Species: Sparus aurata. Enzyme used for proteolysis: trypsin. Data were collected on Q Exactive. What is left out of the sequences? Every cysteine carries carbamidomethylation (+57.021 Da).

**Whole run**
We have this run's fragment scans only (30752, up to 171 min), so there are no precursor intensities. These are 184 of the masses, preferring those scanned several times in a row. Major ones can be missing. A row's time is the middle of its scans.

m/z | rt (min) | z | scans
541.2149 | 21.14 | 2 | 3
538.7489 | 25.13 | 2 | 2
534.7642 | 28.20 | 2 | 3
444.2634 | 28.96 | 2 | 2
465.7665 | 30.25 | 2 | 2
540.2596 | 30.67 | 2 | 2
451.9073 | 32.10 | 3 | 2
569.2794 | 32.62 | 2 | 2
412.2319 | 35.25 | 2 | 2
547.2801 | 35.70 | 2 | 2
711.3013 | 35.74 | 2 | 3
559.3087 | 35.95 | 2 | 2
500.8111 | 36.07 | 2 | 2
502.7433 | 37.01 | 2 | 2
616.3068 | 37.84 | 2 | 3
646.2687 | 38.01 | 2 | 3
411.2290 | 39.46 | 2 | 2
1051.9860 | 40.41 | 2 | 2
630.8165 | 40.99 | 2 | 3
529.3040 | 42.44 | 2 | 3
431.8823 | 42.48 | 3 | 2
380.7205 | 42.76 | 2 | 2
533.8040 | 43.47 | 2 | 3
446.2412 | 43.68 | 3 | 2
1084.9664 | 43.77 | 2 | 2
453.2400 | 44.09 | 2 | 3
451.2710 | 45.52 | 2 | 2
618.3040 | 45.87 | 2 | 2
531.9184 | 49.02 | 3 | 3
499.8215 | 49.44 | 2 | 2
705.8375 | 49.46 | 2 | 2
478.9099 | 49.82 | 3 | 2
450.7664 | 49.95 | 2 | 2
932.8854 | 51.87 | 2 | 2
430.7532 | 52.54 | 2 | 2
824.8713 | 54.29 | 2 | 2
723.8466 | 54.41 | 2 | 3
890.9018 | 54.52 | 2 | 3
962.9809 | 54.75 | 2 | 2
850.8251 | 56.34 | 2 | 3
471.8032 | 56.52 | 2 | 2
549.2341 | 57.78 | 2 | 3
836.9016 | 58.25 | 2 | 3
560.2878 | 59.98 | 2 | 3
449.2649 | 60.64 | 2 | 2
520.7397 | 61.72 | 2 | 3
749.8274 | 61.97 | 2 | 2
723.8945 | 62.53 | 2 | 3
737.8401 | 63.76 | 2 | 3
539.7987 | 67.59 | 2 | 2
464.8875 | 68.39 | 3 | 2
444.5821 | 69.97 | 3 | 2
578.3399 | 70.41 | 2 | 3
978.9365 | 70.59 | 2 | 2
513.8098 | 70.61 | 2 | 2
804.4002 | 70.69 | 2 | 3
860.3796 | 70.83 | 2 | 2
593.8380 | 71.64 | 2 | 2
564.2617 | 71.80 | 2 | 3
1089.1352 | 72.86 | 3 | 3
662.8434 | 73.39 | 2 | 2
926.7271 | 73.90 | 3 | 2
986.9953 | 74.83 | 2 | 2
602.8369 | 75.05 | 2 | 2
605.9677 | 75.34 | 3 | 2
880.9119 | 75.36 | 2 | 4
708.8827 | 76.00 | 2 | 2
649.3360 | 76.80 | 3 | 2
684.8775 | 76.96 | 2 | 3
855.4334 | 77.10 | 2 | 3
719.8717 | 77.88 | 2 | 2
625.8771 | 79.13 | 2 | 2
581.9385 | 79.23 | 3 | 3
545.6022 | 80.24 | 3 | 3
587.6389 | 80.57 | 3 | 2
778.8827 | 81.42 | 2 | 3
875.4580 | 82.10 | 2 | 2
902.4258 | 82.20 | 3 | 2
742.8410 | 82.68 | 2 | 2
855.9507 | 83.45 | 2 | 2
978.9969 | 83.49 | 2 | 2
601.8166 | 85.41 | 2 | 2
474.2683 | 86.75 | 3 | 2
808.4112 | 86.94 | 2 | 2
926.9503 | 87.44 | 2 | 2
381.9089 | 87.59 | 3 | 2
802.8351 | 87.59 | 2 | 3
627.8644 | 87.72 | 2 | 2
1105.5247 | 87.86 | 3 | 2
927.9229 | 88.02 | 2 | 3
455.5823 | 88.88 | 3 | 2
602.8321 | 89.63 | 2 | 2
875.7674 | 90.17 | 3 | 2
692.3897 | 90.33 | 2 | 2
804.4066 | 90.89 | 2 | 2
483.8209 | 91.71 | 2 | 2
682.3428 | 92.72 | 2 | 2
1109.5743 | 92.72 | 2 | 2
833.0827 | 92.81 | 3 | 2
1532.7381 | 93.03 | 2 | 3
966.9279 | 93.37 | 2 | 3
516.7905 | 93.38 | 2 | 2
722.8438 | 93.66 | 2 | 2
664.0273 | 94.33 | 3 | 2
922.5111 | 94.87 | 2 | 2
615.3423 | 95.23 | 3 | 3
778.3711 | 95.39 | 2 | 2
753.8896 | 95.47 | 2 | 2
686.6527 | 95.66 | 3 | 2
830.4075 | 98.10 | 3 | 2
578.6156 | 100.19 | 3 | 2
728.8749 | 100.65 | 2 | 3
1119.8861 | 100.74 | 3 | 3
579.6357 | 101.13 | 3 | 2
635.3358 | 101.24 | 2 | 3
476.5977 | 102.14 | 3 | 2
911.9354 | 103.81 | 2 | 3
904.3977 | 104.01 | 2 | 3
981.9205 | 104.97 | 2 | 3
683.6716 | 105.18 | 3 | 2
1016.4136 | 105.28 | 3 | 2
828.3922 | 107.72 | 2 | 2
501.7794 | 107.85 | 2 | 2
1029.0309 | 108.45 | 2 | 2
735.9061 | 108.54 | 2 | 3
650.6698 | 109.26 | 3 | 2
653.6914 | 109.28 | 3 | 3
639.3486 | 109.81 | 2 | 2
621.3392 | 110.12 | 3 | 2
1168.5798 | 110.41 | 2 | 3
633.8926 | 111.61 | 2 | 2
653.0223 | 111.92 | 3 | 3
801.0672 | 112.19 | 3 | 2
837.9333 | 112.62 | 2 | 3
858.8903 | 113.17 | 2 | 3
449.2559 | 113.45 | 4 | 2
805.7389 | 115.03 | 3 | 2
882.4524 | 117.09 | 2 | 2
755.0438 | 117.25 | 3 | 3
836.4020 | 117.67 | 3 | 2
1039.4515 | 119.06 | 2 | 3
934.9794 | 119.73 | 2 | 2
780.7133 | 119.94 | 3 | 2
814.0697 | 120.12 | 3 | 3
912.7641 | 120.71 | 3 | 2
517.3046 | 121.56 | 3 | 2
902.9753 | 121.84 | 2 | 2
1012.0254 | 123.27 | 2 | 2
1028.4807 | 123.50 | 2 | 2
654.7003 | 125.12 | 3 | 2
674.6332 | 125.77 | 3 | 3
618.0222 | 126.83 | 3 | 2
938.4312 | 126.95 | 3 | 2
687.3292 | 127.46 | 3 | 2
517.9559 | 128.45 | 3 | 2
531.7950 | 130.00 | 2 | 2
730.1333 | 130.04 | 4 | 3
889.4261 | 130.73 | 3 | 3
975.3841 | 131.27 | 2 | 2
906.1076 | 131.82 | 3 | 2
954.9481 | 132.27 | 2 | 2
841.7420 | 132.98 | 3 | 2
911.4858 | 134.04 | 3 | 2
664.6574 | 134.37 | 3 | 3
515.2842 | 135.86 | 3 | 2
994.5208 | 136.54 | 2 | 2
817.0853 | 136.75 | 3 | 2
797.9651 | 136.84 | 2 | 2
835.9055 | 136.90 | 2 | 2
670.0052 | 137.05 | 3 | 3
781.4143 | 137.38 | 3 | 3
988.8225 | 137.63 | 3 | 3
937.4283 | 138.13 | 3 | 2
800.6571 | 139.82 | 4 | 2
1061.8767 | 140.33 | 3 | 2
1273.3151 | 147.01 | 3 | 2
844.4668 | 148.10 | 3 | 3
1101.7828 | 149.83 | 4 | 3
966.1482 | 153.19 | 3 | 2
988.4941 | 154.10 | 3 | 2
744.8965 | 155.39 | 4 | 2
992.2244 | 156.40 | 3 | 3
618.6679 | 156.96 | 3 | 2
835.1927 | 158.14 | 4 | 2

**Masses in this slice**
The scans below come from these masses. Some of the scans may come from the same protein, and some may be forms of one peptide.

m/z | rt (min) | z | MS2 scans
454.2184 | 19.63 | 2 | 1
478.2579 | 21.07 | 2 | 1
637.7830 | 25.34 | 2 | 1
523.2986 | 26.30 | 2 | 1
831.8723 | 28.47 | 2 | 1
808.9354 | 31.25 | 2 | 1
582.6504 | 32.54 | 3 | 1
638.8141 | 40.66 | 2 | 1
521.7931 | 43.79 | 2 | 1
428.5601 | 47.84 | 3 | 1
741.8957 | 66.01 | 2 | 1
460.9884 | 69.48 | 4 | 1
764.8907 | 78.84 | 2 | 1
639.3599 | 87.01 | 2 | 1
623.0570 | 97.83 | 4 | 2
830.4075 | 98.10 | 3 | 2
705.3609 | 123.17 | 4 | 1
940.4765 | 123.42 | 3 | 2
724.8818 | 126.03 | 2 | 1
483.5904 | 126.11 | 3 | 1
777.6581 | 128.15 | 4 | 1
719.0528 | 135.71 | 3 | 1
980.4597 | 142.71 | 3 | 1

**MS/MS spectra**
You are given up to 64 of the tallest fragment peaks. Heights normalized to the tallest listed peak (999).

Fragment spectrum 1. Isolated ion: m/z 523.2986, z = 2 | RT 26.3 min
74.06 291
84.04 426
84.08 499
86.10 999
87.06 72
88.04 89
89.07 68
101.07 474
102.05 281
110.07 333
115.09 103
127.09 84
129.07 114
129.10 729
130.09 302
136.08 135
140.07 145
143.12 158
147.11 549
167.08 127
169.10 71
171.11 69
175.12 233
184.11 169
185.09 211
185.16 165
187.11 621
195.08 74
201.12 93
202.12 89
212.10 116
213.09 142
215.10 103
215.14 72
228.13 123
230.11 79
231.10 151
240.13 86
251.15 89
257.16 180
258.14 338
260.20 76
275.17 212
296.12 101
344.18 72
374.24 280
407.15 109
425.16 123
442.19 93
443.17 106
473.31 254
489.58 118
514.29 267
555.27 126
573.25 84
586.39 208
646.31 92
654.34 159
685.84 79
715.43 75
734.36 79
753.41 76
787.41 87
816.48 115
Assigned peaks: 74.06 immonium T, 84.04 immonium E-H2O, 84.08 immonium K-NH3, 86.10 immonium L/I, 101.07 a1, 102.05 immonium E, 129.10 y1-H2O, 130.09 y1-NH3, 147.11 y1, 202.12 a2, 212.10 b2-H2O, 213.09 b2-NH3, 228.13 int(VQ), 230.11 b2, 231.10 int(TE), 257.16 y2-H2O, 258.14 y2-NH3, 275.17 y2, 344.18 int(TEI), 374.24 y3, 442.19 b4-H2O, 443.17 b4-NH3, 473.31 y4, 514.29 precursor-H2O^2, 555.27 b5-H2O, 586.39 y5, 654.34 b6-H2O, 715.43 y6, 753.41 b7-H2O, 816.48 y7
Match: QTTEIVVQK
Certainty: secure
Not ruled out: none in contention
Source protein: Plectin (pleca, A0A671YRC3)

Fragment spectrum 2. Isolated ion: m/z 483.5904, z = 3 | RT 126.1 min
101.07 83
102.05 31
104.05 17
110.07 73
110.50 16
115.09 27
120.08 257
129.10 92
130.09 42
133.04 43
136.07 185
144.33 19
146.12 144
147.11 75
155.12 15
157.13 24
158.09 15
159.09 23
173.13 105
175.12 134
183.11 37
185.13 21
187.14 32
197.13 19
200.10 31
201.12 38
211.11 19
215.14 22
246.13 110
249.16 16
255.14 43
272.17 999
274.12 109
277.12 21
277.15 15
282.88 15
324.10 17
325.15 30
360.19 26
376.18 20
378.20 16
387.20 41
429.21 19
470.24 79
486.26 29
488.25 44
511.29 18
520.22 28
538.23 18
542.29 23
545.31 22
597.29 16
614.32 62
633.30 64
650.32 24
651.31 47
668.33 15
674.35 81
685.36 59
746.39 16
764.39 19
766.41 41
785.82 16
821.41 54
Assigned peaks: 101.07 immonium Q, 133.04 a1, 136.07 immonium Y, 157.13 int(LA-CO), 158.09 y1-NH3, 175.12 y1, 185.13 int(LA), 187.14 int(LT-CO), 197.13 int(LT-H2O), 200.10 int(AQ), 215.14 int(LT), 246.13 a2, 249.16 int(YL-CO), 255.14 y2-NH3, 272.17 y2, 274.12 b2, 277.15 int(YL), 360.19 int(LTY-H2O), 378.20 int(LTY), 387.20 b3, 470.24 b4-H2O, 486.26 y4, 488.25 b4, 597.29 y5-NH3, 614.32 y5, 633.30 b5-H2O, 651.31 b5, 668.33 y6-NH3, 685.36 y6, 746.39 b6-H2O, 764.39 b6
Match: CILTYLAQVDPR
Certainty: secure
Not ruled out: none in contention
Source protein: START domain-containing protein 10 (STARD10, A0A671VT45)

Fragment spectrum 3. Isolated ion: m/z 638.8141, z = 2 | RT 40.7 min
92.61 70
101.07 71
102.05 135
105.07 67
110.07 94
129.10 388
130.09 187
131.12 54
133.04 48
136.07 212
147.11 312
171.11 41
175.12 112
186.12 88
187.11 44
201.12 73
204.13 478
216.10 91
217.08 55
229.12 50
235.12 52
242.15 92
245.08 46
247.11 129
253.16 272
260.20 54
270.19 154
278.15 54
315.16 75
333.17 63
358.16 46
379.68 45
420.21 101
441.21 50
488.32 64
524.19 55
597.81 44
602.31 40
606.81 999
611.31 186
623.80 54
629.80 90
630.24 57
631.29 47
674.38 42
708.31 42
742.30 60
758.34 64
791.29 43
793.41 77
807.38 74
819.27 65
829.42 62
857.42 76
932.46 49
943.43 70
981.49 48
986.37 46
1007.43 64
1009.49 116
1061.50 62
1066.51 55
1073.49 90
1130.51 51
Assigned peaks: 102.05 immonium E, 129.10 y1-H2O, 130.09 y1-NH3, 147.11 y1, 186.12 y2-H2O, 187.11 y2-NH3, 204.13 y2, 253.16 b2-NH3, 270.19 b2, 315.16 y3-H2O, 333.17 y3, 379.68 b6^2, 420.21 y4, 602.31 y6-CH4SO, 606.81 precursor-CH4SO^2, 611.31 b5, 629.80 precursor-H2O^2, 758.34 b6, 793.41 b7-CH4SO, 829.42 a7, 857.42 b7, 943.43 y9-CH4SO, 1007.43 y9, 1009.49 b9-CH4SO, 1066.51 b10-CH4SO, 1073.49 b9, 1130.51 b10
Match: LRPEDM[Oxidation]VSEGK
Certainty: secure
Not ruled out: none in contention
Source protein: Calpastatin (cast, A0A671UB68)

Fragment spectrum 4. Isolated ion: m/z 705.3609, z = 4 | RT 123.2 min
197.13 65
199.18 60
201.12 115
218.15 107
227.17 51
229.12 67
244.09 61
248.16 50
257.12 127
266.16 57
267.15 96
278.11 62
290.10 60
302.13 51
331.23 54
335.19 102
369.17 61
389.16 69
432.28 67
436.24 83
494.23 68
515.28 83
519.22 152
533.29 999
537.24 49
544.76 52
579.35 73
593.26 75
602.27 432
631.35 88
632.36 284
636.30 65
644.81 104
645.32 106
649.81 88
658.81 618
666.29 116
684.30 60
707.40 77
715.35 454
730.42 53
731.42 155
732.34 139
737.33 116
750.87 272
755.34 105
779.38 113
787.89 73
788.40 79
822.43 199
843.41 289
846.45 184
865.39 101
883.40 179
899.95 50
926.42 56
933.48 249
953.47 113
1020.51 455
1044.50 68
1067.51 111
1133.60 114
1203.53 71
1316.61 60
Assigned peaks: 197.13 int(VP), 199.18 int(LL-CO), 201.12 int(LS), 227.17 int(LL), 229.12 b4-NH3^2, 248.16 y2, 257.12 int(AGQ), 266.16 b2, 267.15 y5^2, 290.10 int(SSD), 302.13 int(SDV), 335.19 y3, 389.16 int(SSDV), 436.24 y4, 494.23 b9^2, 515.28 y5-H2O, 533.29 y5, 544.76 b10^2, 593.26 b11-H2O^2, 602.27 b11^2, 632.36 y6, 649.81 b12-H2O^2, 658.81 b12^2, 715.35 b13^2, 731.42 y7, 732.34 b6, 750.87 b14^2, 779.38 b15^2, 843.41 b16^2, 846.45 y8, 899.95 b17^2, 933.48 y9, 1020.51 y10, 1044.50 b20^2, 1133.60 y11, 1203.53 b11, 1316.61 b12
Match: KHHAEEPSATDLLAGQLSSDVVPTSTK
Certainty: secure
Not ruled out: none in contention
Source protein: Calpastatin (cast, A0A671UB68)
Apparently also in the isolation window: EGAAHAFAQYNMDQFTLAK, charge 3, m/z 705.00; its peaks: 218.15 y2, 331.23 y3, 432.28 y4, 537.24 b6, 579.35 y5, 707.40 y6, 755.34 b8, 822.43 y7, 883.40 b9, 953.47 y8, 1067.51 y9

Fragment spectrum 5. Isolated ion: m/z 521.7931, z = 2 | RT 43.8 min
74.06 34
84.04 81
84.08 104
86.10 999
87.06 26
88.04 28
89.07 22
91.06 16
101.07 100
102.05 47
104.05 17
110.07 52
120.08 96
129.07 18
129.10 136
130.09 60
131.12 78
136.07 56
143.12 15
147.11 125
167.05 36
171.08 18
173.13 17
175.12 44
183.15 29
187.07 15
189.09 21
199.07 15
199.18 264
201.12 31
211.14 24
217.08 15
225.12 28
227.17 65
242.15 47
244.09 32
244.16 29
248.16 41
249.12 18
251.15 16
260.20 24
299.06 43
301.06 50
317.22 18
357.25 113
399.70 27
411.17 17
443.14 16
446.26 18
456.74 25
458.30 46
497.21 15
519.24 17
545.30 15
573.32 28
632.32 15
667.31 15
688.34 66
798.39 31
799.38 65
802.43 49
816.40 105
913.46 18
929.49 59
Assigned peaks: 74.06 immonium T, 84.04 immonium Q-NH3, 84.08 immonium K-NH3, 86.10 immonium L/I, 88.04 immonium D, 101.07 immonium Q, 129.10 y1-H2O, 130.09 y1-NH3, 147.11 y1, 183.15 int(PI-CO), 189.09 int(DT-CO), 199.07 int(DT-H2O), 199.18 a2, 211.14 int(PI), 217.08 int(DT), 227.17 b2, 242.15 int(LQ), 244.09 int(QD), 260.20 y2, 357.25 y3, 399.70 y7-H2O^2, 456.74 y8-NH3^2, 458.30 y4, 573.32 y5, 688.34 y6, 798.39 y7-H2O, 799.38 y7-NH3, 816.40 y7, 929.49 y8
Match: ILQDDTPIK
Certainty: secure
Not ruled out: none in contention
Source protein: UV excision repair protein RAD23 (RAD23A, A0A671XQR5)

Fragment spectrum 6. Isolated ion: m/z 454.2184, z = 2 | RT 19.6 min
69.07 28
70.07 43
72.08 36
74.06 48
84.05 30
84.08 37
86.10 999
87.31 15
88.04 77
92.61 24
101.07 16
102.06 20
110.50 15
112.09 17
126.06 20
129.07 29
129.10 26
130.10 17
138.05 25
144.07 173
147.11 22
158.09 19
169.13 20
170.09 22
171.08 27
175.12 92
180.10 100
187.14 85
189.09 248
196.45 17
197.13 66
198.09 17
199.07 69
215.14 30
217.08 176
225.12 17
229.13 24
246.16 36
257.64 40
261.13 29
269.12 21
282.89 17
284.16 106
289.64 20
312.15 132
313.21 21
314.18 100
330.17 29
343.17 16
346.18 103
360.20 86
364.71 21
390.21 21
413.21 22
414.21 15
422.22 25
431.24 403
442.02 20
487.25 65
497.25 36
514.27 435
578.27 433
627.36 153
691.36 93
Assigned peaks: 74.06 immonium T, 86.10 immonium L/I, 88.04 a1, 112.09 immonium R-NH3, 158.09 y1-NH3, 175.12 y1, 187.14 int(TI-CO), 189.09 a2, 197.13 int(TI-H2O), 199.07 b2-H2O, 215.14 int(TI), 217.08 b2, 229.13 y2-NH3, 246.16 y2, 257.64 y5-CH4SO^2, 261.13 int(IM[Oxidation]), 289.64 y5^2, 312.15 b3-H2O, 314.18 y6-CH4SO^2, 330.17 b3, 343.17 y3-NH3, 346.18 y6^2, 360.20 y3, 414.21 y4-NH3, 422.22 precursor-CH4SO^2, 431.24 y4, 514.27 y5-CH4SO, 578.27 y5, 627.36 y6-CH4SO, 691.36 y6
Match: DTIM[Oxidation]ANAR
Certainty: secure
Not ruled out: none in contention
Source protein: Glucosamine-6-phosphate isomerase (GNPDA1, A0A671WXN5)

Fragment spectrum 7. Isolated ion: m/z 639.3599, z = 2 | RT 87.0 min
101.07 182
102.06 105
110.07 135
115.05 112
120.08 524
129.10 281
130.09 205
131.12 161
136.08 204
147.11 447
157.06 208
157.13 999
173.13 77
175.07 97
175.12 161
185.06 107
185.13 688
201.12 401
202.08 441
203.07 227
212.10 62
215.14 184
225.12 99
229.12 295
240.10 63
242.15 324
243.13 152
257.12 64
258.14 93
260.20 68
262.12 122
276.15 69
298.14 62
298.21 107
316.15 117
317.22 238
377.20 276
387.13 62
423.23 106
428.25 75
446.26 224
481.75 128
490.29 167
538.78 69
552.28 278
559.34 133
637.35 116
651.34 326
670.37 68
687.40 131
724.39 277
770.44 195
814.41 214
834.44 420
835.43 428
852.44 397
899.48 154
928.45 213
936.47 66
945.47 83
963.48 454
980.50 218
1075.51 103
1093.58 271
Assigned peaks: 101.07 immonium Q, 102.06 immonium E, 120.08 immonium F, 129.10 y1-H2O, 130.09 y1-NH3, 147.11 y1, 157.13 a2, 185.13 b2, 215.14 int(LT), 242.15 int(LQ), 257.12 int(QQ), 258.14 y2-H2O, 276.15 y2, 298.21 b3, 377.20 y3, 481.75 y8-H2O^2, 490.29 y4, 538.78 y9-NH3^2, 637.35 y5, 724.39 y6, 834.44 y7-H2O, 852.44 y7, 963.48 y8-NH3, 980.50 y8, 1093.58 y9
Match: AILQQSFLTEK
Certainty: secure
Not ruled out: none in contention
Source protein: Plectin (pleca, A0A671YRC3)
Apparently also in the isolation window: SNFNYVEFTR, charge 2, m/z 638.80; its peaks: 175.12 y1, 202.08 b2, 423.23 y3, 552.28 y4, 651.34 y5, 814.41 y6, 928.45 y7, 1075.51 y8

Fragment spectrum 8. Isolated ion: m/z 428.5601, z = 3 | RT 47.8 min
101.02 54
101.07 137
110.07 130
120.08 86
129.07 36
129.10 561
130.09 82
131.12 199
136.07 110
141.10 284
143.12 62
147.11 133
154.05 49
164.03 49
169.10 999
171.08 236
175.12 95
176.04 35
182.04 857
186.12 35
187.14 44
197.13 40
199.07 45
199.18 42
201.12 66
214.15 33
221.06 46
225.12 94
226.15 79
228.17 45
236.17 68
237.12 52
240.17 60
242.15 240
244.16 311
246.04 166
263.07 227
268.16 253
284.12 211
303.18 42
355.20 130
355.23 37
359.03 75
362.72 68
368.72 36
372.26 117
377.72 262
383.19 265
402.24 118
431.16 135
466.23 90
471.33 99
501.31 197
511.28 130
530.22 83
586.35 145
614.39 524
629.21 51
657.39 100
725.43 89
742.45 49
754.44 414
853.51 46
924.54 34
Assigned peaks: 129.10 y1-H2O, 130.09 y1-NH3, 147.11 y1, 199.07 b2-CH4SO, 226.15 y2-H2O, 236.17 y4^2, 244.16 y2, 263.07 b2, 268.16 int(PAV), 284.12 int(PAD), 355.23 y3-NH3, 368.72 y7-H2O^2, 372.26 y3, 377.72 y7^2, 383.19 int(VPAD), 431.16 b4, 466.23 b5-CH4SO, 471.33 y4, 511.28 int(PADVK), 530.22 b5, 586.35 y5, 657.39 y6, 754.44 y7, 853.51 y8, 924.54 y9
Match: DM[Oxidation]PAVPADVKPK
Certainty: secure
Not ruled out: none in contention
Source protein: Calpastatin (cast, A0A671UB68)

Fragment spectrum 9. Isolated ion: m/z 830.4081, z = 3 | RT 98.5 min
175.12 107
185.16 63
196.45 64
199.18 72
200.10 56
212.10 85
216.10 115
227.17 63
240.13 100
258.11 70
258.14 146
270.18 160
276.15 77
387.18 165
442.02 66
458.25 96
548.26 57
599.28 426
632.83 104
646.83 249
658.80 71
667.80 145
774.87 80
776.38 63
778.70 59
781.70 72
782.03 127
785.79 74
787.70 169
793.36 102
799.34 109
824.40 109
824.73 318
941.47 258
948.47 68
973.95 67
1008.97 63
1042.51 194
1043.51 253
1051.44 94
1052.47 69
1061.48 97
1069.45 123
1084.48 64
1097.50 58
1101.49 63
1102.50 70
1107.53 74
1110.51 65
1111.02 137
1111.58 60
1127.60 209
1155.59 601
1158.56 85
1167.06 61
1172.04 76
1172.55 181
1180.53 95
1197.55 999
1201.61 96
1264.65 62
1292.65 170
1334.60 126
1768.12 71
Assigned peaks: 212.10 int(PN), 258.14 y2-H2O, 270.18 b3, 276.15 y2, 387.18 y3-H2O, 599.28 y9^2, 646.83 b12^2, 658.80 y10-H2O^2, 667.80 y10^2, 774.87 y12^2, 793.36 int(PNYRFD), 824.40 precursor-H2O^3, 824.73 precursor-NH3^3, 941.47 b9, 1042.51 b10, 1043.51 b10 M+1, 1052.47 y17-NH3^2, 1107.53 b19^2, 1110.51 y18^2, 1111.02 y18^2 M+1, 1127.60 a11, 1155.59 b11, 1167.06 y19^2, 1172.04 b20^2, 1172.55 b20^2 M+1, 1180.53 y9-NH3, 1197.55 y9, 1264.65 a12, 1292.65 b12, 1334.60 y10
Match: GVLVGERDDTIHPNYRFDEEK
Certainty: probable
Not ruled out: none in contention
Source protein: Calpastatin (cast, A0A671UB68)

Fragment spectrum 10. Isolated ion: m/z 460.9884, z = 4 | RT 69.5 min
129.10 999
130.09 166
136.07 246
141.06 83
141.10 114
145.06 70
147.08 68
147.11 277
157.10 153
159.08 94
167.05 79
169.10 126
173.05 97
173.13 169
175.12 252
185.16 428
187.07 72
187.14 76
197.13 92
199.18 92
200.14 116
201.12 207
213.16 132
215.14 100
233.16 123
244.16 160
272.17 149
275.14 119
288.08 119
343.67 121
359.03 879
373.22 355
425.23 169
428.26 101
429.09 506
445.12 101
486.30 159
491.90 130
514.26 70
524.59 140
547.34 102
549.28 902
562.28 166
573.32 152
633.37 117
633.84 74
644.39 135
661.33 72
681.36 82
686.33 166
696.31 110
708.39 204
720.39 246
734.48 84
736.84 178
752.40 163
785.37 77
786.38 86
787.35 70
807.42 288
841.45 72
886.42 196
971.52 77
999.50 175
Compared with scan 9, the neutral mass is about 648.28 Da lighter. Moved by the same mass, divided by the ion's charge: scan 9's y9 to 549.28 (y4 here), y9^2 to 275.14 (y4^2 here), y10 to 686.33 (y5 here), y10^2 to 343.67 (y5^2 here), y18^2 to 786.38 (y13^2 here).
Assigned peaks: 129.10 a2, 136.07 immonium Y, 157.10 b2, 175.12 y1, 275.14 y4^2, 343.67 y5^2, 524.59 y13^3, 549.28 y4, 562.28 y14^3, 686.33 y5, 736.84 y12^2, 786.38 y13^2
Match: GVLVGERDDTIHPNYR
Certainty: probable
Not ruled out: none in contention
Source protein: Calpastatin (cast, A0A671UB68)

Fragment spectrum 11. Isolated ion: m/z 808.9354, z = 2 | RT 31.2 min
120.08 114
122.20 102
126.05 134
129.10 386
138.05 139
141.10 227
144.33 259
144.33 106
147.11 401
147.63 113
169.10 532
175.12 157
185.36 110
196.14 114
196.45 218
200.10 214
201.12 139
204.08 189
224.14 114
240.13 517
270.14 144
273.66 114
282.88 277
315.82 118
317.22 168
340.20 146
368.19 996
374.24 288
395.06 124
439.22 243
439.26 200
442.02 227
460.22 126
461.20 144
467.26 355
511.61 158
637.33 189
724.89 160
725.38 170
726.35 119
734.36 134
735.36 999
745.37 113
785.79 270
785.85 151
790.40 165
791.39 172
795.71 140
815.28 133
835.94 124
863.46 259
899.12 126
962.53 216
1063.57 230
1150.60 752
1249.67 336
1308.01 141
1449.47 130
Assigned peaks: 129.10 y1-H2O, 141.10 a2, 147.11 y1, 169.10 b2, 200.10 int(AQ), 201.12 int(TV), 240.13 b3, 340.20 a4, 368.19 b4, 439.22 y3, 439.26 a5, 460.22 int(PAQY), 467.26 b5, 637.33 b7-H2O, 724.89 y13^2, 725.38 y13^2 M+1, 735.36 y6, 863.46 y7, 962.53 y8, 1063.57 y9, 1150.60 y10, 1249.67 y11
Match: PAAQVSTVKPAQYEK
Certainty: secure
Not ruled out: none in contention
Source protein: Calpastatin (cast, A0A671UB68)

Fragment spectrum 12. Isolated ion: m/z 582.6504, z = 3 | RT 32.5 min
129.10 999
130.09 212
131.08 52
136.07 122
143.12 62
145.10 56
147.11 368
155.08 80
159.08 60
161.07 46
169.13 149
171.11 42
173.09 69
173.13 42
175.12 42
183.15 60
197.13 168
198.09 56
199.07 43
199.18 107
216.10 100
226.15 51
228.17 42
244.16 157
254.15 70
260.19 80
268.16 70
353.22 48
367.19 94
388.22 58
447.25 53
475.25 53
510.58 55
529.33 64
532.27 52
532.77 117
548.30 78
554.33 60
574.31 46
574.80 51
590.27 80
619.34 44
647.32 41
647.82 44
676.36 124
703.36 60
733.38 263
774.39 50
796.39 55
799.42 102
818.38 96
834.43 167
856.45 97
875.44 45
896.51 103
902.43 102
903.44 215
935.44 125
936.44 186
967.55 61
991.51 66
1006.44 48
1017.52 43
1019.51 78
Assigned peaks: 129.10 y1-H2O, 130.09 y1-NH3, 145.10 a2, 147.11 y1, 155.08 b2-H2O, 173.09 b2, 198.09 int(TGG-H2O), 216.10 int(TGG), 228.17 y2-H2O, 254.15 int(PGV), 353.22 int(PGVV), 367.19 y9^2, 447.25 y5, 548.30 y6, 554.33 b6, 619.34 y7, 676.36 y8, 733.38 y9, 834.43 y10
Match: ATKPGVVSTATGGATGSGVK
Certainty: probable
Not ruled out: none in contention
Source protein: Calpastatin (cast, A0A671UB68)

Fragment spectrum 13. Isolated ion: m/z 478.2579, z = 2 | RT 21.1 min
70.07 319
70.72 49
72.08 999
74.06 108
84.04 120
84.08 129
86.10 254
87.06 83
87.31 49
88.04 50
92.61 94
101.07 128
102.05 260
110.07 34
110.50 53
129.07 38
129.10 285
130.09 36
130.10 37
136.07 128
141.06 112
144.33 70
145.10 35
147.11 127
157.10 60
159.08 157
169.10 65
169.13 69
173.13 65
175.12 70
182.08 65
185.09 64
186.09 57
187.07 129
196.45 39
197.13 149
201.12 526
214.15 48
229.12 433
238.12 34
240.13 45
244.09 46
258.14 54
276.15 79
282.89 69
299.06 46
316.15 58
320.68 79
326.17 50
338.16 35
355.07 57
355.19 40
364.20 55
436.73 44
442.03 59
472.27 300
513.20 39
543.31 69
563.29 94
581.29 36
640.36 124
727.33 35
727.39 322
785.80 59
Assigned peaks: 70.07 immonium P, 72.08 immonium V, 84.04 immonium E-H2O, 84.08 immonium K-NH3, 102.05 immonium E, 129.10 y1-H2O, 130.09 y1-NH3, 147.11 y1, 157.10 int(SP-CO), 169.10 int(PA), 169.13 int(PV-CO), 185.09 int(SP), 197.13 int(PV), 201.12 a2, 229.12 b2, 258.14 y2-H2O, 276.15 y2, 316.15 b3, 320.68 y6^2, 326.17 int(PVE), 355.19 y7-H2O^2, 364.20 y7^2, 472.27 y4, 543.31 y5, 640.36 y6, 727.39 y7
Match: VESPAPVEK
Certainty: secure
Not ruled out: none in contention
Source protein: Plectin (pleca, A0A671YRC3)

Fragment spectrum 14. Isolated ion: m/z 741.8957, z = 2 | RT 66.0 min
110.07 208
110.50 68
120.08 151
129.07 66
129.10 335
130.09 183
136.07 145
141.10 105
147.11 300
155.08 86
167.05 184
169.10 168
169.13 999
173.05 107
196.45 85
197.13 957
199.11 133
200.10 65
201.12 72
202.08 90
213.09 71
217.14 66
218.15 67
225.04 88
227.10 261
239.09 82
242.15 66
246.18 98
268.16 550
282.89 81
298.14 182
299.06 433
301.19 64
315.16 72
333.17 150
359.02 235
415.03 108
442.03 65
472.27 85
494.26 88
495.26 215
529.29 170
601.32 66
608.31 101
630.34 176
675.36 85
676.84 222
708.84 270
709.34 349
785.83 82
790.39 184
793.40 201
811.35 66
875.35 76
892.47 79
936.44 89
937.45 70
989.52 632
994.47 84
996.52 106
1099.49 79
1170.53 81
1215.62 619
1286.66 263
Assigned peaks: 129.10 y1-H2O, 130.09 y1-NH3, 136.07 immonium Y, 141.10 int(AP-CO), 147.11 y1, 155.08 int(GP), 169.10 int(AP), 169.13 a2, 197.13 b2, 199.11 int(PE-CO), 227.10 int(PE), 246.18 y2, 268.16 b3, 298.14 int(APE), 472.27 y4, 494.26 b5, 495.26 y9^2, 529.29 y5, 608.31 y11^2, 630.34 y6, 793.40 y7, 892.47 y8, 989.52 y9, 1215.62 y11, 1286.66 y12
Match: PVAPEPVYTGPEVK
Certainty: secure
Not ruled out: none in contention
Source protein: Calpastatin (cast, A0A671UB68)

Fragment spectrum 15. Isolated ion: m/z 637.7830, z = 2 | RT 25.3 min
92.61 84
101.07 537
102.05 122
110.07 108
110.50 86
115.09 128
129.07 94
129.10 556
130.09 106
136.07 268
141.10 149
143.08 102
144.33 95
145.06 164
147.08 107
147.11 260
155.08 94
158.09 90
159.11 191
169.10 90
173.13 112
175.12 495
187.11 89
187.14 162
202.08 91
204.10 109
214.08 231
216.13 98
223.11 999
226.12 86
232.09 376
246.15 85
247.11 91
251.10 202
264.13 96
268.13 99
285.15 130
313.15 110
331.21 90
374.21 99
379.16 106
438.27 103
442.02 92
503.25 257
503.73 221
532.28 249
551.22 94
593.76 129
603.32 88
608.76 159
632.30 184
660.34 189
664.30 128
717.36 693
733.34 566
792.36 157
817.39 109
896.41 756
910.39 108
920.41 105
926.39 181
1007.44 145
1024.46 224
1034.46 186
Assigned peaks: 101.07 immonium Q, 102.05 immonium E, 136.07 immonium Y, 158.09 y1-NH3, 175.12 y1, 223.11 a2, 246.15 y2, 251.10 b2, 374.21 y3, 379.16 b3, 503.25 y4, 503.73 y8-H2O^2, 632.30 y5, 733.34 y6, 896.41 y7, 1007.44 y8-NH3, 1024.46 y8
Match: SYQYTEEQAR
Certainty: secure
Not ruled out: none in contention
Source protein: Plectin (pleca, A0A671YRC3)

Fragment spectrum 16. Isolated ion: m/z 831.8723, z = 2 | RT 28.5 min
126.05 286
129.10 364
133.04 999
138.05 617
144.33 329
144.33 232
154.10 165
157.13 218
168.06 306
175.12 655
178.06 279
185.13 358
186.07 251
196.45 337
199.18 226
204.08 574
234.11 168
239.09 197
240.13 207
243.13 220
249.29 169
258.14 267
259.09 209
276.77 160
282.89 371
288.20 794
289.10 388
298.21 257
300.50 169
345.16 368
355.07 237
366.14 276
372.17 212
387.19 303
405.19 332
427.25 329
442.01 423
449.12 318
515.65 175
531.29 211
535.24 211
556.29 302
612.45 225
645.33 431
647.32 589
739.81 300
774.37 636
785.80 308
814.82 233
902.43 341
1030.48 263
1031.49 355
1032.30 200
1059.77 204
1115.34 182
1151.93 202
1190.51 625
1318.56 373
Assigned peaks: 133.04 immonium C(cam), 157.13 a2, 175.12 y1, 185.13 b2, 288.20 y2, 345.16 b3, 449.12 int(CQC), 531.29 y4, 645.33 y5, 739.81 y11^2, 774.37 y6, 902.43 y7, 1030.48 y8, 1190.51 y9, 1318.56 y10
Match: ALCQCQQENQDLR
Certainty: secure
Not ruled out: none in contention
Source protein: Myosin phosphatase Rho interacting protein (LOC115575949, A0A671WTH7)

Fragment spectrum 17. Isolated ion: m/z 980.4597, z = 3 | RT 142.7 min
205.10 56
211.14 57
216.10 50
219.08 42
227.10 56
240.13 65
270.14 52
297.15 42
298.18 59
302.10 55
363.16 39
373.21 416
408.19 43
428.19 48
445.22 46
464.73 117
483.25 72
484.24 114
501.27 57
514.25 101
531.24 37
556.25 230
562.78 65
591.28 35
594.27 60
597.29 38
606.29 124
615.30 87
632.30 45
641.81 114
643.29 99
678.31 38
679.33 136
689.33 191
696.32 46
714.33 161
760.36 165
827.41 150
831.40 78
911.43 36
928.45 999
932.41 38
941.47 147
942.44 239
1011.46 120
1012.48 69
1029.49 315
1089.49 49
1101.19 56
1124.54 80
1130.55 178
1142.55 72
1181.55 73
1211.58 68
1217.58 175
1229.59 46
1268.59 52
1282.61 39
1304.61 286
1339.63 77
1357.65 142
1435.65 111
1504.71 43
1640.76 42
Assigned peaks: 205.10 int(GF), 211.14 b2, 216.10 int(SAG), 219.08 int(MS), 227.10 int(PE), 240.13 int(PAA), 270.14 int(TPA), 297.15 int(PAAG), 298.18 b3, 363.16 int(SAGF), 373.21 y3, 428.19 int(PAAGM), 464.73 y9^2, 483.25 y4-H2O, 484.24 y4-NH3, 501.27 y4, 514.25 b5, 556.25 int(PAAGMQ), 615.30 a6, 632.30 y5, 643.29 b6, 689.33 y6, 696.32 b7-H2O, 714.33 b7, 760.36 y7, 827.41 b8, 831.40 y8, 911.43 y9-NH3, 928.45 y9, 942.44 b9, 1011.46 b10-H2O, 1012.48 y10-NH3, 1124.54 b11-H2O, 1130.55 y11, 1142.55 b11, 1211.58 b12-H2O, 1217.58 y12, 1229.59 b12, 1282.61 b13-H2O, 1304.61 y13, 1339.63 b14-H2O, 1357.65 b14, 1435.65 y14, 1504.71 b15
Match: PLSTDEALDSLSAGFMSSTTPAAGMQPEK
Certainty: secure
Not ruled out: none in contention
Source protein: Calpastatin (cast, A0A671UB68)

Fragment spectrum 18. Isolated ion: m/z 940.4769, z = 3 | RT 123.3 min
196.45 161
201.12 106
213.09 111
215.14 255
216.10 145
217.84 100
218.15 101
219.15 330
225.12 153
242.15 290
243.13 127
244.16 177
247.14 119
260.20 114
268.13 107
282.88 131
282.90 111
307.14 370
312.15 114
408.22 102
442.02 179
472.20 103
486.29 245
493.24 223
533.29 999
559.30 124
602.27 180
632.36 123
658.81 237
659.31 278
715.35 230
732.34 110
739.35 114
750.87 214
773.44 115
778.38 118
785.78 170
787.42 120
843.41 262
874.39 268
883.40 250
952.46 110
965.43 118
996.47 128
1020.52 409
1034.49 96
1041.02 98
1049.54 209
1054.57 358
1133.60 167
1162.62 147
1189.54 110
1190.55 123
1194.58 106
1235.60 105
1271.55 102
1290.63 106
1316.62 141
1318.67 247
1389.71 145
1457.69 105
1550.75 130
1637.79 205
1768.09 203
Assigned peaks: 242.15 int(LAG), 472.20 int(PSATD), 533.29 y5, 602.27 b11^2, 632.36 y6, 658.81 b12^2, 659.31 b12^2 M+1, 715.35 b13^2, 732.34 b6, 750.87 b14^2, 843.41 b16^2, 1020.52 y10, 1133.60 y11, 1316.62 b12, 1318.67 y13, 1389.71 y14
Match: KHHAEEPSATDLLAGQLSSDVVPTSTK picked at isotope +1
Certainty: probable
Not ruled out: none in contention
Source protein: Calpastatin (cast, A0A671UB68)

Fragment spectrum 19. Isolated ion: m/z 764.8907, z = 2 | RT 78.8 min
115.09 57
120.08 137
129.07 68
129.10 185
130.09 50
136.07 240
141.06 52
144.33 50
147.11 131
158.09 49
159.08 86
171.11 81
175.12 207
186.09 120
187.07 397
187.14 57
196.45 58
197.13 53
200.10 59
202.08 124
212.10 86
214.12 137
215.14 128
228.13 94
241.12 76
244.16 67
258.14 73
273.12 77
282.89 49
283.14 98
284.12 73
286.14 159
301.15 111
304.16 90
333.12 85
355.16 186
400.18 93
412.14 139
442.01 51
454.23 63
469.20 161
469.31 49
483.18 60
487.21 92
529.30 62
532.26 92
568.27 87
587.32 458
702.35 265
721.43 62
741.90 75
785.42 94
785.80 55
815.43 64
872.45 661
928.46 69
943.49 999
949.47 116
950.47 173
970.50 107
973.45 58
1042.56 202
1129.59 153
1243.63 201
Assigned peaks: 129.07 int(AG), 158.09 y1-NH3, 159.08 a2, 171.11 int(AV), 175.12 y1, 187.07 b2, 202.08 int(NS), 214.12 int(VN), 228.13 int(NL), 258.14 a3, 283.14 int(VNS-H2O), 286.14 b3, 301.15 int(VNS), 400.18 b4, 469.20 b5-H2O, 487.21 b5, 568.27 b6-H2O, 587.32 y5, 702.35 y6, 815.43 y7, 872.45 y8, 943.49 y9, 1042.56 y10, 1129.59 y11, 1243.63 y12
Match: DAVNSVAGLDGNLQR
Certainty: secure
Not ruled out: none in contention
Source protein: Plectin (pleca, A0A671YRC3)

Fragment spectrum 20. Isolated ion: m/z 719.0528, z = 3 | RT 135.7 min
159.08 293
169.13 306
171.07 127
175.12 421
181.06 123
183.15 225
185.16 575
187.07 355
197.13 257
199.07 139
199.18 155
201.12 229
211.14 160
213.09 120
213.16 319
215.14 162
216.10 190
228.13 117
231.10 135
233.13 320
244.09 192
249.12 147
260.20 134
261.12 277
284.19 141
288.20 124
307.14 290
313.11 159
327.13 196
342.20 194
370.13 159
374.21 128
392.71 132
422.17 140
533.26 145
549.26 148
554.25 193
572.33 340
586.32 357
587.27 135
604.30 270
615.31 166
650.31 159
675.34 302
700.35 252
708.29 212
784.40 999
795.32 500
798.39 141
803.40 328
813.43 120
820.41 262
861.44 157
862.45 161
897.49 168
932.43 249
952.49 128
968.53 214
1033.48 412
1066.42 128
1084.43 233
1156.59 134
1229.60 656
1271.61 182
Assigned peaks: 159.08 a2, 175.12 y1, 187.07 b2, 284.19 int(GLL), 533.26 y4, 587.27 b6, 604.30 y5, 615.31 y11^2, 675.34 y6, 700.35 b7, 803.40 y7, 813.43 b8, 932.43 y8, 1033.48 y9, 1229.60 y11
Match: DAETGLLILPVTEQAAQTER
Certainty: probable
Not ruled out: none in contention
Source protein: Plectin (pleca, A0A671YRC3)

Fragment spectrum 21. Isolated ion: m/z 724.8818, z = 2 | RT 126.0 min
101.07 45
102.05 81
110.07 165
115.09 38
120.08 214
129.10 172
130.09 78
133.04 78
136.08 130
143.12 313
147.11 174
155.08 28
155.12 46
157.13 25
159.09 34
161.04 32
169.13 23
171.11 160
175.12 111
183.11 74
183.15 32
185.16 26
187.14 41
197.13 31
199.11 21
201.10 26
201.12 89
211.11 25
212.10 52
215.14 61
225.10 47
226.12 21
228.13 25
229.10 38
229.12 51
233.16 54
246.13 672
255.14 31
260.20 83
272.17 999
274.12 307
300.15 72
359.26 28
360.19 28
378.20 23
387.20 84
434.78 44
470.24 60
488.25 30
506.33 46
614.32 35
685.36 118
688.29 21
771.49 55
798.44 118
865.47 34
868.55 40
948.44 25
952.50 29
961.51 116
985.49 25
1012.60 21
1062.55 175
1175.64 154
Same neutral mass as scan 2, at another charge and at about the same time. Recurring here: scan 2's b2, b3, b4, y1, y2, y5 and y6.
Assigned peaks: 101.07 immonium Q, 133.04 a1, 136.08 immonium Y, 175.12 y1, 187.14 int(LT-CO), 197.13 int(LT-H2O), 215.14 int(LT), 228.13 int(QV), 246.13 a2, 255.14 y2-NH3, 272.17 y2, 274.12 b2, 360.19 int(LTY-H2O), 378.20 int(LTY), 387.20 b3, 470.24 b4-H2O, 488.25 b4, 614.32 y5, 685.36 y6, 798.44 y7, 961.51 y8, 1062.55 b9, 1175.64 y10
Match: CILTYLAQVDPR
Certainty: secure
Not ruled out: none in contention
Source protein: START domain-containing protein 10 (STARD10, A0A671VT45)

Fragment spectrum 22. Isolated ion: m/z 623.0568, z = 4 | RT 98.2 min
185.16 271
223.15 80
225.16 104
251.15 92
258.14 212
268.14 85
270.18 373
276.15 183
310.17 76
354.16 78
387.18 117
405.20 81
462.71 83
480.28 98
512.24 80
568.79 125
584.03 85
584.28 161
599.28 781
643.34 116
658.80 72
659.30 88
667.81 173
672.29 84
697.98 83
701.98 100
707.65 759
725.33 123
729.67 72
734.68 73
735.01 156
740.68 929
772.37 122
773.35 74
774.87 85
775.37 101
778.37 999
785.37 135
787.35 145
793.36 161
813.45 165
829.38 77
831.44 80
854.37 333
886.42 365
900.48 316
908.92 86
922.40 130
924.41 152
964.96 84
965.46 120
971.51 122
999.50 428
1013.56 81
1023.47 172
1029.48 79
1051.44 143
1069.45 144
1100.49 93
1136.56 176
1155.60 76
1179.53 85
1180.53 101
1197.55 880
Same neutral mass as scan 9, in a different charge state and at about the same time. The peaks in common include scan 9's b3, b11, y2, y9, y9^2, y10^2 and y12^2.
Assigned peaks: 223.15 int(IH-CO), 251.15 int(IH), 258.14 y2-H2O, 270.18 b3, 276.15 y2, 387.18 y3-H2O, 405.20 y3, 584.03 y19^4, 584.28 y19^4 M+1, 599.28 y9^2, 658.80 y10-H2O^2, 659.30 y10-H2O^2 M+1, 667.81 y10^2, 707.65 y17^3, 740.68 y18^3, 774.87 y12^2, 775.37 y12^2 M+1, 778.37 y19^3, 793.36 int(PNYRFD), 1100.49 y8, 1155.60 b11, 1179.53 y9-H2O, 1180.53 y9-NH3, 1197.55 y9
Match: GVLVGERDDTIHPNYRFDEEK
Certainty: probable
Not ruled out: none in contention
Source protein: Calpastatin (cast, A0A671UB68)

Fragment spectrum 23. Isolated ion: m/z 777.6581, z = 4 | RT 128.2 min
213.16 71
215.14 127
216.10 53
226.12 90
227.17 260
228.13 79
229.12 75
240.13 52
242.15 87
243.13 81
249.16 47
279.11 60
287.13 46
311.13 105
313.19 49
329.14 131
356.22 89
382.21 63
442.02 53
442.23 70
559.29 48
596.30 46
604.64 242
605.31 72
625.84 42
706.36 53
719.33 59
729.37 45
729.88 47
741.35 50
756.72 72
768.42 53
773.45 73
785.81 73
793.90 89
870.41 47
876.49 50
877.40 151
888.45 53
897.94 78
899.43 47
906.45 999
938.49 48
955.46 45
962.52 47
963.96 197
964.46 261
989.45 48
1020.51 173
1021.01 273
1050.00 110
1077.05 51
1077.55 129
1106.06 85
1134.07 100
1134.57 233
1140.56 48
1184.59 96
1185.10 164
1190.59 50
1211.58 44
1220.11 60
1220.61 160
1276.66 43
Assigned peaks: 215.14 int(LE-CO), 216.10 int(TGG), 226.12 int(PQ), 227.17 b2, 228.13 int(GGI), 229.12 int(ID), 242.15 int(QI), 243.13 int(LE), 287.13 y2-NH3, 311.13 int(EAQ-H2O), 313.19 int(AQI), 329.14 int(EAQ), 356.22 b3, 442.23 int(LEAQ), 604.64 y15^3, 729.37 y12^2, 793.90 y13^2, 897.94 y15-NH3^2, 906.45 y15^2, 955.46 y16-NH3^2, 963.96 y16^2, 964.46 y8, 1020.51 y17^2, 1021.01 y17^2 M+1, 1077.05 y18^2, 1077.55 y9, 1134.07 y20^2, 1134.57 y20^2 M+1, 1184.59 y21^2, 1185.10 y21^2 M+1, 1211.58 y22-NH3^2, 1220.11 y22^2, 1220.61 y22^2 M+1, 1276.66 y23^2
Match: LLEAQIATGGIIDPQESHRLPVETAYER picked at isotope +1
Certainty: probable
Not ruled out: LLEAQ[Deamidated]IATGGIIDPQESHRLPVETAYER - outside chance
Source protein: Plectin (pleca, A0A671YRC3)

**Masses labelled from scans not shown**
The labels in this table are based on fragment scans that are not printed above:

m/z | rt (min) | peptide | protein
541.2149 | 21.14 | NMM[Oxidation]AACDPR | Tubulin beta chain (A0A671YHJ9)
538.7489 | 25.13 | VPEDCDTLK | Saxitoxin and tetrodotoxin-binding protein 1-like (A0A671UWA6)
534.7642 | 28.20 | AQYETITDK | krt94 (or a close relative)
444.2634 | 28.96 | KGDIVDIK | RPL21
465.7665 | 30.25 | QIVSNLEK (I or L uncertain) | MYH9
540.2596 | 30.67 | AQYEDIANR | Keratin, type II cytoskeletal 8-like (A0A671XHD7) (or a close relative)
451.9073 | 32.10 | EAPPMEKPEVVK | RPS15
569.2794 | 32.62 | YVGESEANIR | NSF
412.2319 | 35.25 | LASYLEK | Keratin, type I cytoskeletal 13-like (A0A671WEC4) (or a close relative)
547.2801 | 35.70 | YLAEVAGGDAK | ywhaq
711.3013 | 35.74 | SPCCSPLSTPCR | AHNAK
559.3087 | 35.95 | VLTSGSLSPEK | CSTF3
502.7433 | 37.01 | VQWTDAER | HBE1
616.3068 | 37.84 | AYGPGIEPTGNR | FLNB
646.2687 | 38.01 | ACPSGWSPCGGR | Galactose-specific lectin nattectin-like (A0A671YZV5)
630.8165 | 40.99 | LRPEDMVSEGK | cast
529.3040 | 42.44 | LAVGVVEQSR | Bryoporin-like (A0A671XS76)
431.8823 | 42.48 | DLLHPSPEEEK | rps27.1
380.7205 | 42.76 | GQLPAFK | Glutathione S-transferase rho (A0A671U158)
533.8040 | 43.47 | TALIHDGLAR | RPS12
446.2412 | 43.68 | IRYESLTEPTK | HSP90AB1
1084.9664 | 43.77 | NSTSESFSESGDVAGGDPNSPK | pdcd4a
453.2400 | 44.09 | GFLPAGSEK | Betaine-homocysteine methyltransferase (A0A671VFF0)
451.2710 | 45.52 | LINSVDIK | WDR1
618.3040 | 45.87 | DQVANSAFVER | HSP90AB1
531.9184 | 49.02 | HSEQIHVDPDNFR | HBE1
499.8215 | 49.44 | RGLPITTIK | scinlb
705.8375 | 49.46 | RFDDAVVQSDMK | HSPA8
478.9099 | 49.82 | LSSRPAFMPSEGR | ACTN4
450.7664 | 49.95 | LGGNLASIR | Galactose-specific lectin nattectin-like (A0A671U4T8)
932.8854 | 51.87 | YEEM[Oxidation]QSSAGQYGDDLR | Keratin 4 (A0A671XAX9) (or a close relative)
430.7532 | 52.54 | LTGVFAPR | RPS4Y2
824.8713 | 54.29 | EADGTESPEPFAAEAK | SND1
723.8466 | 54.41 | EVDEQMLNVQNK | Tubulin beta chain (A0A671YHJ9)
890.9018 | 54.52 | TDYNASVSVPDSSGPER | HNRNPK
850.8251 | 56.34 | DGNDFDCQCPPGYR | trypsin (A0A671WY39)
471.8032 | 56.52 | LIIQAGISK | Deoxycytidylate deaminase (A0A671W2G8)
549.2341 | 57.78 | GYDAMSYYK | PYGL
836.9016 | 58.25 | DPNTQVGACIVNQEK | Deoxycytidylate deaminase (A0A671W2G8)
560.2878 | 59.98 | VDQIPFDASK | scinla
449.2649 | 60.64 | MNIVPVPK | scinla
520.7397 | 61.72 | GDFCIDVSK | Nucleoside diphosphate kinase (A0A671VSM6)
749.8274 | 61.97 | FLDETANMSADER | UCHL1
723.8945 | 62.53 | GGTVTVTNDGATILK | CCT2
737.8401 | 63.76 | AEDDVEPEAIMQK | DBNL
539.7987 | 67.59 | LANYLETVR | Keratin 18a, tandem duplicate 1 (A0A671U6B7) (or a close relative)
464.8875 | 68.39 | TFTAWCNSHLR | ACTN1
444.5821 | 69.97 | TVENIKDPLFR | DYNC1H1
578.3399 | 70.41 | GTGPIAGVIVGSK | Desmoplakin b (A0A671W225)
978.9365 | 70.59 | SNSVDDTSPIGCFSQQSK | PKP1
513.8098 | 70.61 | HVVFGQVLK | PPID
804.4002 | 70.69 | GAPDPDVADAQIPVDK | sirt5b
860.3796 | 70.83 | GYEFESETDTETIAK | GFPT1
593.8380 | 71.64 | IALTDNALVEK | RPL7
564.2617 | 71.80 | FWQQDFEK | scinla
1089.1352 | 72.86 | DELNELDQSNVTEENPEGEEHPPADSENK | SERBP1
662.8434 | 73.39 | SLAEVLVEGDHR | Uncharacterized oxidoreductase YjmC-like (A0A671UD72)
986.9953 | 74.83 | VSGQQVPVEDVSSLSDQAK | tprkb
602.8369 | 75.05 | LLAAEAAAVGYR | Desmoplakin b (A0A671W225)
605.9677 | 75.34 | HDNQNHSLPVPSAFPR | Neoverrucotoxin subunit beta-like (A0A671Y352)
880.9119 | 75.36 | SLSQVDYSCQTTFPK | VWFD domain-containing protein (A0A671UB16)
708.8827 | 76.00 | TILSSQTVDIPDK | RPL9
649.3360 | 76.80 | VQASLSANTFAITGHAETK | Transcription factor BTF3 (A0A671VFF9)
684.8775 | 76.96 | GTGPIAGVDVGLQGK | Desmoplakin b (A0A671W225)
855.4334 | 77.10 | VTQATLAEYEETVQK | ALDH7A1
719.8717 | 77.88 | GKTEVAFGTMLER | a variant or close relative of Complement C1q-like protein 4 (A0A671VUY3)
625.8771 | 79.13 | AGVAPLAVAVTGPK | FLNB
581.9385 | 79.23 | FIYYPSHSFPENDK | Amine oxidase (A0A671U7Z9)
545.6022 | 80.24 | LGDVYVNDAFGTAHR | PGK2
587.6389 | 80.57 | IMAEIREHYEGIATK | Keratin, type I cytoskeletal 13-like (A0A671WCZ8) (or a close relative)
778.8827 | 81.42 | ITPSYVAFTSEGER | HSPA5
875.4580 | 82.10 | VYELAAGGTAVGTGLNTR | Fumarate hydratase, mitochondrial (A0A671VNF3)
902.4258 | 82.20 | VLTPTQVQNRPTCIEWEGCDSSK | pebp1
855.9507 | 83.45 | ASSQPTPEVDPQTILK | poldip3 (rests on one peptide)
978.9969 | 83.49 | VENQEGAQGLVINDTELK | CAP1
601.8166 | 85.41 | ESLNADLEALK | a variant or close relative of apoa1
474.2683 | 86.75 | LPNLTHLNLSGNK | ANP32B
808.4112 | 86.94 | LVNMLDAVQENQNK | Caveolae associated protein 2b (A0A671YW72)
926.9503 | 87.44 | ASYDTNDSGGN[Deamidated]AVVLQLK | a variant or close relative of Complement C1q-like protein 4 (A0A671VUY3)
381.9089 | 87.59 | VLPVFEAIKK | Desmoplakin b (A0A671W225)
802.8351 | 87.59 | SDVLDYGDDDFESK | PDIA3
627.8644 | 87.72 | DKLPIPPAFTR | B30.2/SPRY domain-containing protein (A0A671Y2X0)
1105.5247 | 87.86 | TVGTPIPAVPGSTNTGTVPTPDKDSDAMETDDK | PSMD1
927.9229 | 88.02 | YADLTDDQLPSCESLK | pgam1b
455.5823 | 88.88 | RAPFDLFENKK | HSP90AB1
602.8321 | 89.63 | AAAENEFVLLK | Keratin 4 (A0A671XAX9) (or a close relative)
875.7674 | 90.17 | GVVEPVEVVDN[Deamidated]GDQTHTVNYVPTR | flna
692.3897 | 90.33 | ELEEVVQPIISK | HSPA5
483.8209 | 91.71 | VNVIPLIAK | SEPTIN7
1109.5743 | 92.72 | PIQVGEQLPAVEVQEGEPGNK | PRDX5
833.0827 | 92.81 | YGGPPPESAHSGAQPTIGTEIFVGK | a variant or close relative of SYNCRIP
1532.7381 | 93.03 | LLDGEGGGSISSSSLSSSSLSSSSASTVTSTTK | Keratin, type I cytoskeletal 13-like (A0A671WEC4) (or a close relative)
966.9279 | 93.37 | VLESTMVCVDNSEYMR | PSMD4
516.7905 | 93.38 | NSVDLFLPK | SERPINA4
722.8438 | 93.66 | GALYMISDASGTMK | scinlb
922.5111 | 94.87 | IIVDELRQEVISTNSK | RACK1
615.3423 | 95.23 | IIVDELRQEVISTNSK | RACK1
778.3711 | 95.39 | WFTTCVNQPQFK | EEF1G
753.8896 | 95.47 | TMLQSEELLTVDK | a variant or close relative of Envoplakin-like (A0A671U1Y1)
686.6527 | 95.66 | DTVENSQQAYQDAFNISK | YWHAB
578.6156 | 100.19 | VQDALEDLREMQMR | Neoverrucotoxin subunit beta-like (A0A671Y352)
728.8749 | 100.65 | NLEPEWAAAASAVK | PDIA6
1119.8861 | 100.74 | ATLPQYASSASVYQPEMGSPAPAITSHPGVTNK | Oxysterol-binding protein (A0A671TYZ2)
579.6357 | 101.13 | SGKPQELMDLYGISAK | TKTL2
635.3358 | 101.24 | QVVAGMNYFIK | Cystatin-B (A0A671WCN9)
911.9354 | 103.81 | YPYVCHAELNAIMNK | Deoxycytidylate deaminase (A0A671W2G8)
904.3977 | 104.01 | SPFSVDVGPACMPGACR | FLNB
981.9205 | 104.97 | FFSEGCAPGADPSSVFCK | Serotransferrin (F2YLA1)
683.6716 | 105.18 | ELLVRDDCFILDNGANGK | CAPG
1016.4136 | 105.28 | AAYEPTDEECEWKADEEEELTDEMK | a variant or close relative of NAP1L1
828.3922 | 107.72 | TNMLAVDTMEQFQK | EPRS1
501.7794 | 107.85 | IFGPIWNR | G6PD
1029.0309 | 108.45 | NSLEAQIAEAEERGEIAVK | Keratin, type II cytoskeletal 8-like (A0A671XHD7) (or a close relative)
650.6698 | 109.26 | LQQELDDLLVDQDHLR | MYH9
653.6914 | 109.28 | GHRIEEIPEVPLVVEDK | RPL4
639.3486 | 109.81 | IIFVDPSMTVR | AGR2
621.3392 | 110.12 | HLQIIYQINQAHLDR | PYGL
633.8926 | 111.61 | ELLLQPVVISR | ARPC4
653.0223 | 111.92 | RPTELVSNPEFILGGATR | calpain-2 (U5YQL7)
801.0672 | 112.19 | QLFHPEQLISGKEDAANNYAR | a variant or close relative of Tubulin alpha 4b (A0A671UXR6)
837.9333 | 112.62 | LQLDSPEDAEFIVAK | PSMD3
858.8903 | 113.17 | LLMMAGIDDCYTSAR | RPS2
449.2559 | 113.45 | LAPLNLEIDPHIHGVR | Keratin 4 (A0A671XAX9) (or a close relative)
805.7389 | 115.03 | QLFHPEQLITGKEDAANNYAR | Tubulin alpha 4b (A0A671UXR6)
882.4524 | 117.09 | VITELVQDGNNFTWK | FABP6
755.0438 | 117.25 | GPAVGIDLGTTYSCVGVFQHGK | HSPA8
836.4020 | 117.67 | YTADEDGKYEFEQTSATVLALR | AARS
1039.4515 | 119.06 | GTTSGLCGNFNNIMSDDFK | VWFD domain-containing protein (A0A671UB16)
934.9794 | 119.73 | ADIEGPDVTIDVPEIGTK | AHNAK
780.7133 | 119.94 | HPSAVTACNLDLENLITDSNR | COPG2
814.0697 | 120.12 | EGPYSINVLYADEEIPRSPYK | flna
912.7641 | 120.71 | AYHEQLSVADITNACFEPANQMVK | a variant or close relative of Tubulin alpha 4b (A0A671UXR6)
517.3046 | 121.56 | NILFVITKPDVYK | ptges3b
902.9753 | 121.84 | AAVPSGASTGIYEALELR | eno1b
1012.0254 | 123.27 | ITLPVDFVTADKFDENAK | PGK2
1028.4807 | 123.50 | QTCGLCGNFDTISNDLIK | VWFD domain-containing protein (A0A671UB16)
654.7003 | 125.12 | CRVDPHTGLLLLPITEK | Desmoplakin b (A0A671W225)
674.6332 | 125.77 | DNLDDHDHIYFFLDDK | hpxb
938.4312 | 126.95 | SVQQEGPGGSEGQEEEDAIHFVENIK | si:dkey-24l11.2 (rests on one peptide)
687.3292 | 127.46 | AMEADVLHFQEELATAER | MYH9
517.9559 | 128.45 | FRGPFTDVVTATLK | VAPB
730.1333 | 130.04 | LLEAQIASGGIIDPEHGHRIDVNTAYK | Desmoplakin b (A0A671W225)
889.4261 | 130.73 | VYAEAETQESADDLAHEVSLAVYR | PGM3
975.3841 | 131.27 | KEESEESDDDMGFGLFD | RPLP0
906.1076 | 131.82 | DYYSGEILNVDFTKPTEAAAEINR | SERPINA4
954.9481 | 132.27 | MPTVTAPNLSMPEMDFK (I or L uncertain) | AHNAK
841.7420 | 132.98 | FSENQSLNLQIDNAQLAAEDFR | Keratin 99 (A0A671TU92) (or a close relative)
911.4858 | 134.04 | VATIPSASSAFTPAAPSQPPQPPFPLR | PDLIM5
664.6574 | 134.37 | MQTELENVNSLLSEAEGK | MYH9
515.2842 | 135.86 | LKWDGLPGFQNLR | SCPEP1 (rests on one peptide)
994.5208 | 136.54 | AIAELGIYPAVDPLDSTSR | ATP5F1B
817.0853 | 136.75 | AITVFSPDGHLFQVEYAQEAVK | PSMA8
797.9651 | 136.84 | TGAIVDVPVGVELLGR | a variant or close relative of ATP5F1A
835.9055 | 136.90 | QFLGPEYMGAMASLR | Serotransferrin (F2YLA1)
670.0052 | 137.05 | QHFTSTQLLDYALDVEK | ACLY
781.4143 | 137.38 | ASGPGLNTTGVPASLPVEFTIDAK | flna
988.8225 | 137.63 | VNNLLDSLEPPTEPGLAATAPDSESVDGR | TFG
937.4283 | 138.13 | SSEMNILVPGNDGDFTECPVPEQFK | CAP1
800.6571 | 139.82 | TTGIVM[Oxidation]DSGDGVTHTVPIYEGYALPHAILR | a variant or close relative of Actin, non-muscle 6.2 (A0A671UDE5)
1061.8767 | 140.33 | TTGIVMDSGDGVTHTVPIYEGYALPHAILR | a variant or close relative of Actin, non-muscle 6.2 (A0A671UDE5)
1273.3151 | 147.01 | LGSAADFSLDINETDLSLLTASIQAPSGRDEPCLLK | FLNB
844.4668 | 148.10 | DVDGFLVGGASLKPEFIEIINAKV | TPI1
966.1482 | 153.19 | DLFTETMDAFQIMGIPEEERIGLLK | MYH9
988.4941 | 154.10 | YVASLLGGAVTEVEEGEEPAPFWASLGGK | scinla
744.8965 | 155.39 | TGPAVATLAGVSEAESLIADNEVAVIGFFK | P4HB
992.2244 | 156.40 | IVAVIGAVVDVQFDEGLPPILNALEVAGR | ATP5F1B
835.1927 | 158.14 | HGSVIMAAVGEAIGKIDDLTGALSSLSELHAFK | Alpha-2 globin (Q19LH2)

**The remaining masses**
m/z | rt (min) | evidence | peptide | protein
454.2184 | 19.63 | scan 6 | DTIM[Oxidation]ANAR | GNPDA1
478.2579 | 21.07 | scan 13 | VESPAPVEK | pleca
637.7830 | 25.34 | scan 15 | SYQYTEEQAR | pleca
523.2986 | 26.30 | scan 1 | QTTEIVVQK | pleca
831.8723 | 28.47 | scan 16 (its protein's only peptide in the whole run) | ALCQCQQENQDLR | Myosin phosphatase Rho interacting protein (A0A671WTH7) (rests on one peptide)
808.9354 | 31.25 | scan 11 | PAAQVSTVKPAQYEK | cast
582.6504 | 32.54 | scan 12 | ATKPGVVSTATGGATGSGVK | cast
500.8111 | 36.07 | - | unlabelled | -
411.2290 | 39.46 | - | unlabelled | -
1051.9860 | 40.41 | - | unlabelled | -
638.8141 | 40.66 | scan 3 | LRPEDM[Oxidation]VSEGK | cast
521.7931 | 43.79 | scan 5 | ILQDDTPIK | RAD23A
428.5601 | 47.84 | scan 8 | DM[Oxidation]PAVPADVKPK | cast
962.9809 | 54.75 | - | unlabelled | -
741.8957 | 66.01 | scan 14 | PVAPEPVYTGPEVK | cast
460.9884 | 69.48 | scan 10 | GVLVGERDDTIHPNYR | cast
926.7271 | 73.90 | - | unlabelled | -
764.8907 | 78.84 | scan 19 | DAVNSVAGLDGNLQR | pleca
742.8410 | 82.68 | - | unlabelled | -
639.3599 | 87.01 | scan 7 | AILQQSFLTEK | pleca
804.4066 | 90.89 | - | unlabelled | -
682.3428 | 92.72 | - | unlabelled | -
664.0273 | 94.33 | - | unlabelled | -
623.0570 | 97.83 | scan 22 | GVLVGERDDTIHPNYRFDEEK | cast
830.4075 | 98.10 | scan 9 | GVLVGERDDTIHPNYRFDEEK | cast
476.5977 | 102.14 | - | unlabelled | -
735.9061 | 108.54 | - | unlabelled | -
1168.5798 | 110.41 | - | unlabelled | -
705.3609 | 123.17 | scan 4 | KHHAEEPSATDLLAGQLSSDVVPTSTK | cast
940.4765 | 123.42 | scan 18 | KHHAEEPSATDLLAGQLSSDVVPTSTK picked at isotope +1 | cast
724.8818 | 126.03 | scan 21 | CILTYLAQVDPR | STARD10
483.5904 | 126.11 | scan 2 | CILTYLAQVDPR | STARD10
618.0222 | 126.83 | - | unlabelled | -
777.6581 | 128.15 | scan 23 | LLEAQIATGGIIDPQESHRLPVETAYER picked at isotope +1 | pleca
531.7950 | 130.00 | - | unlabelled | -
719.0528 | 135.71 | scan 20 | DAETGLLILPVTEQAAQTER | pleca
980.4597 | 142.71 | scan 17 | PLSTDEALDSLSAGFMSSTTPAAGMQPEK | cast
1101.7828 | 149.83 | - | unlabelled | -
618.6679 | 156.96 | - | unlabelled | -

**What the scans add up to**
- Scans 1, 7, 13, 15, 19, 20 and 23: 7 peptides of Plectin (pleca, A0A671YRC3). These scans cover residues 1054-1068, 2615-2623, 2679-2689, 3076-3095, 3747-3765 and 4241-4268 of its 4731 residues.
- Scans 3, 4, 8, 9, 10, 11, 12, 14, 17, 18 and 22: 9 peptides of Calpastatin (cast, A0A671UB68). These scans cover residues 52-66, 74-93, 216-229, 256-267, 272-300, 386-396, 402-422 and 1014-1040 of its 1045 residues.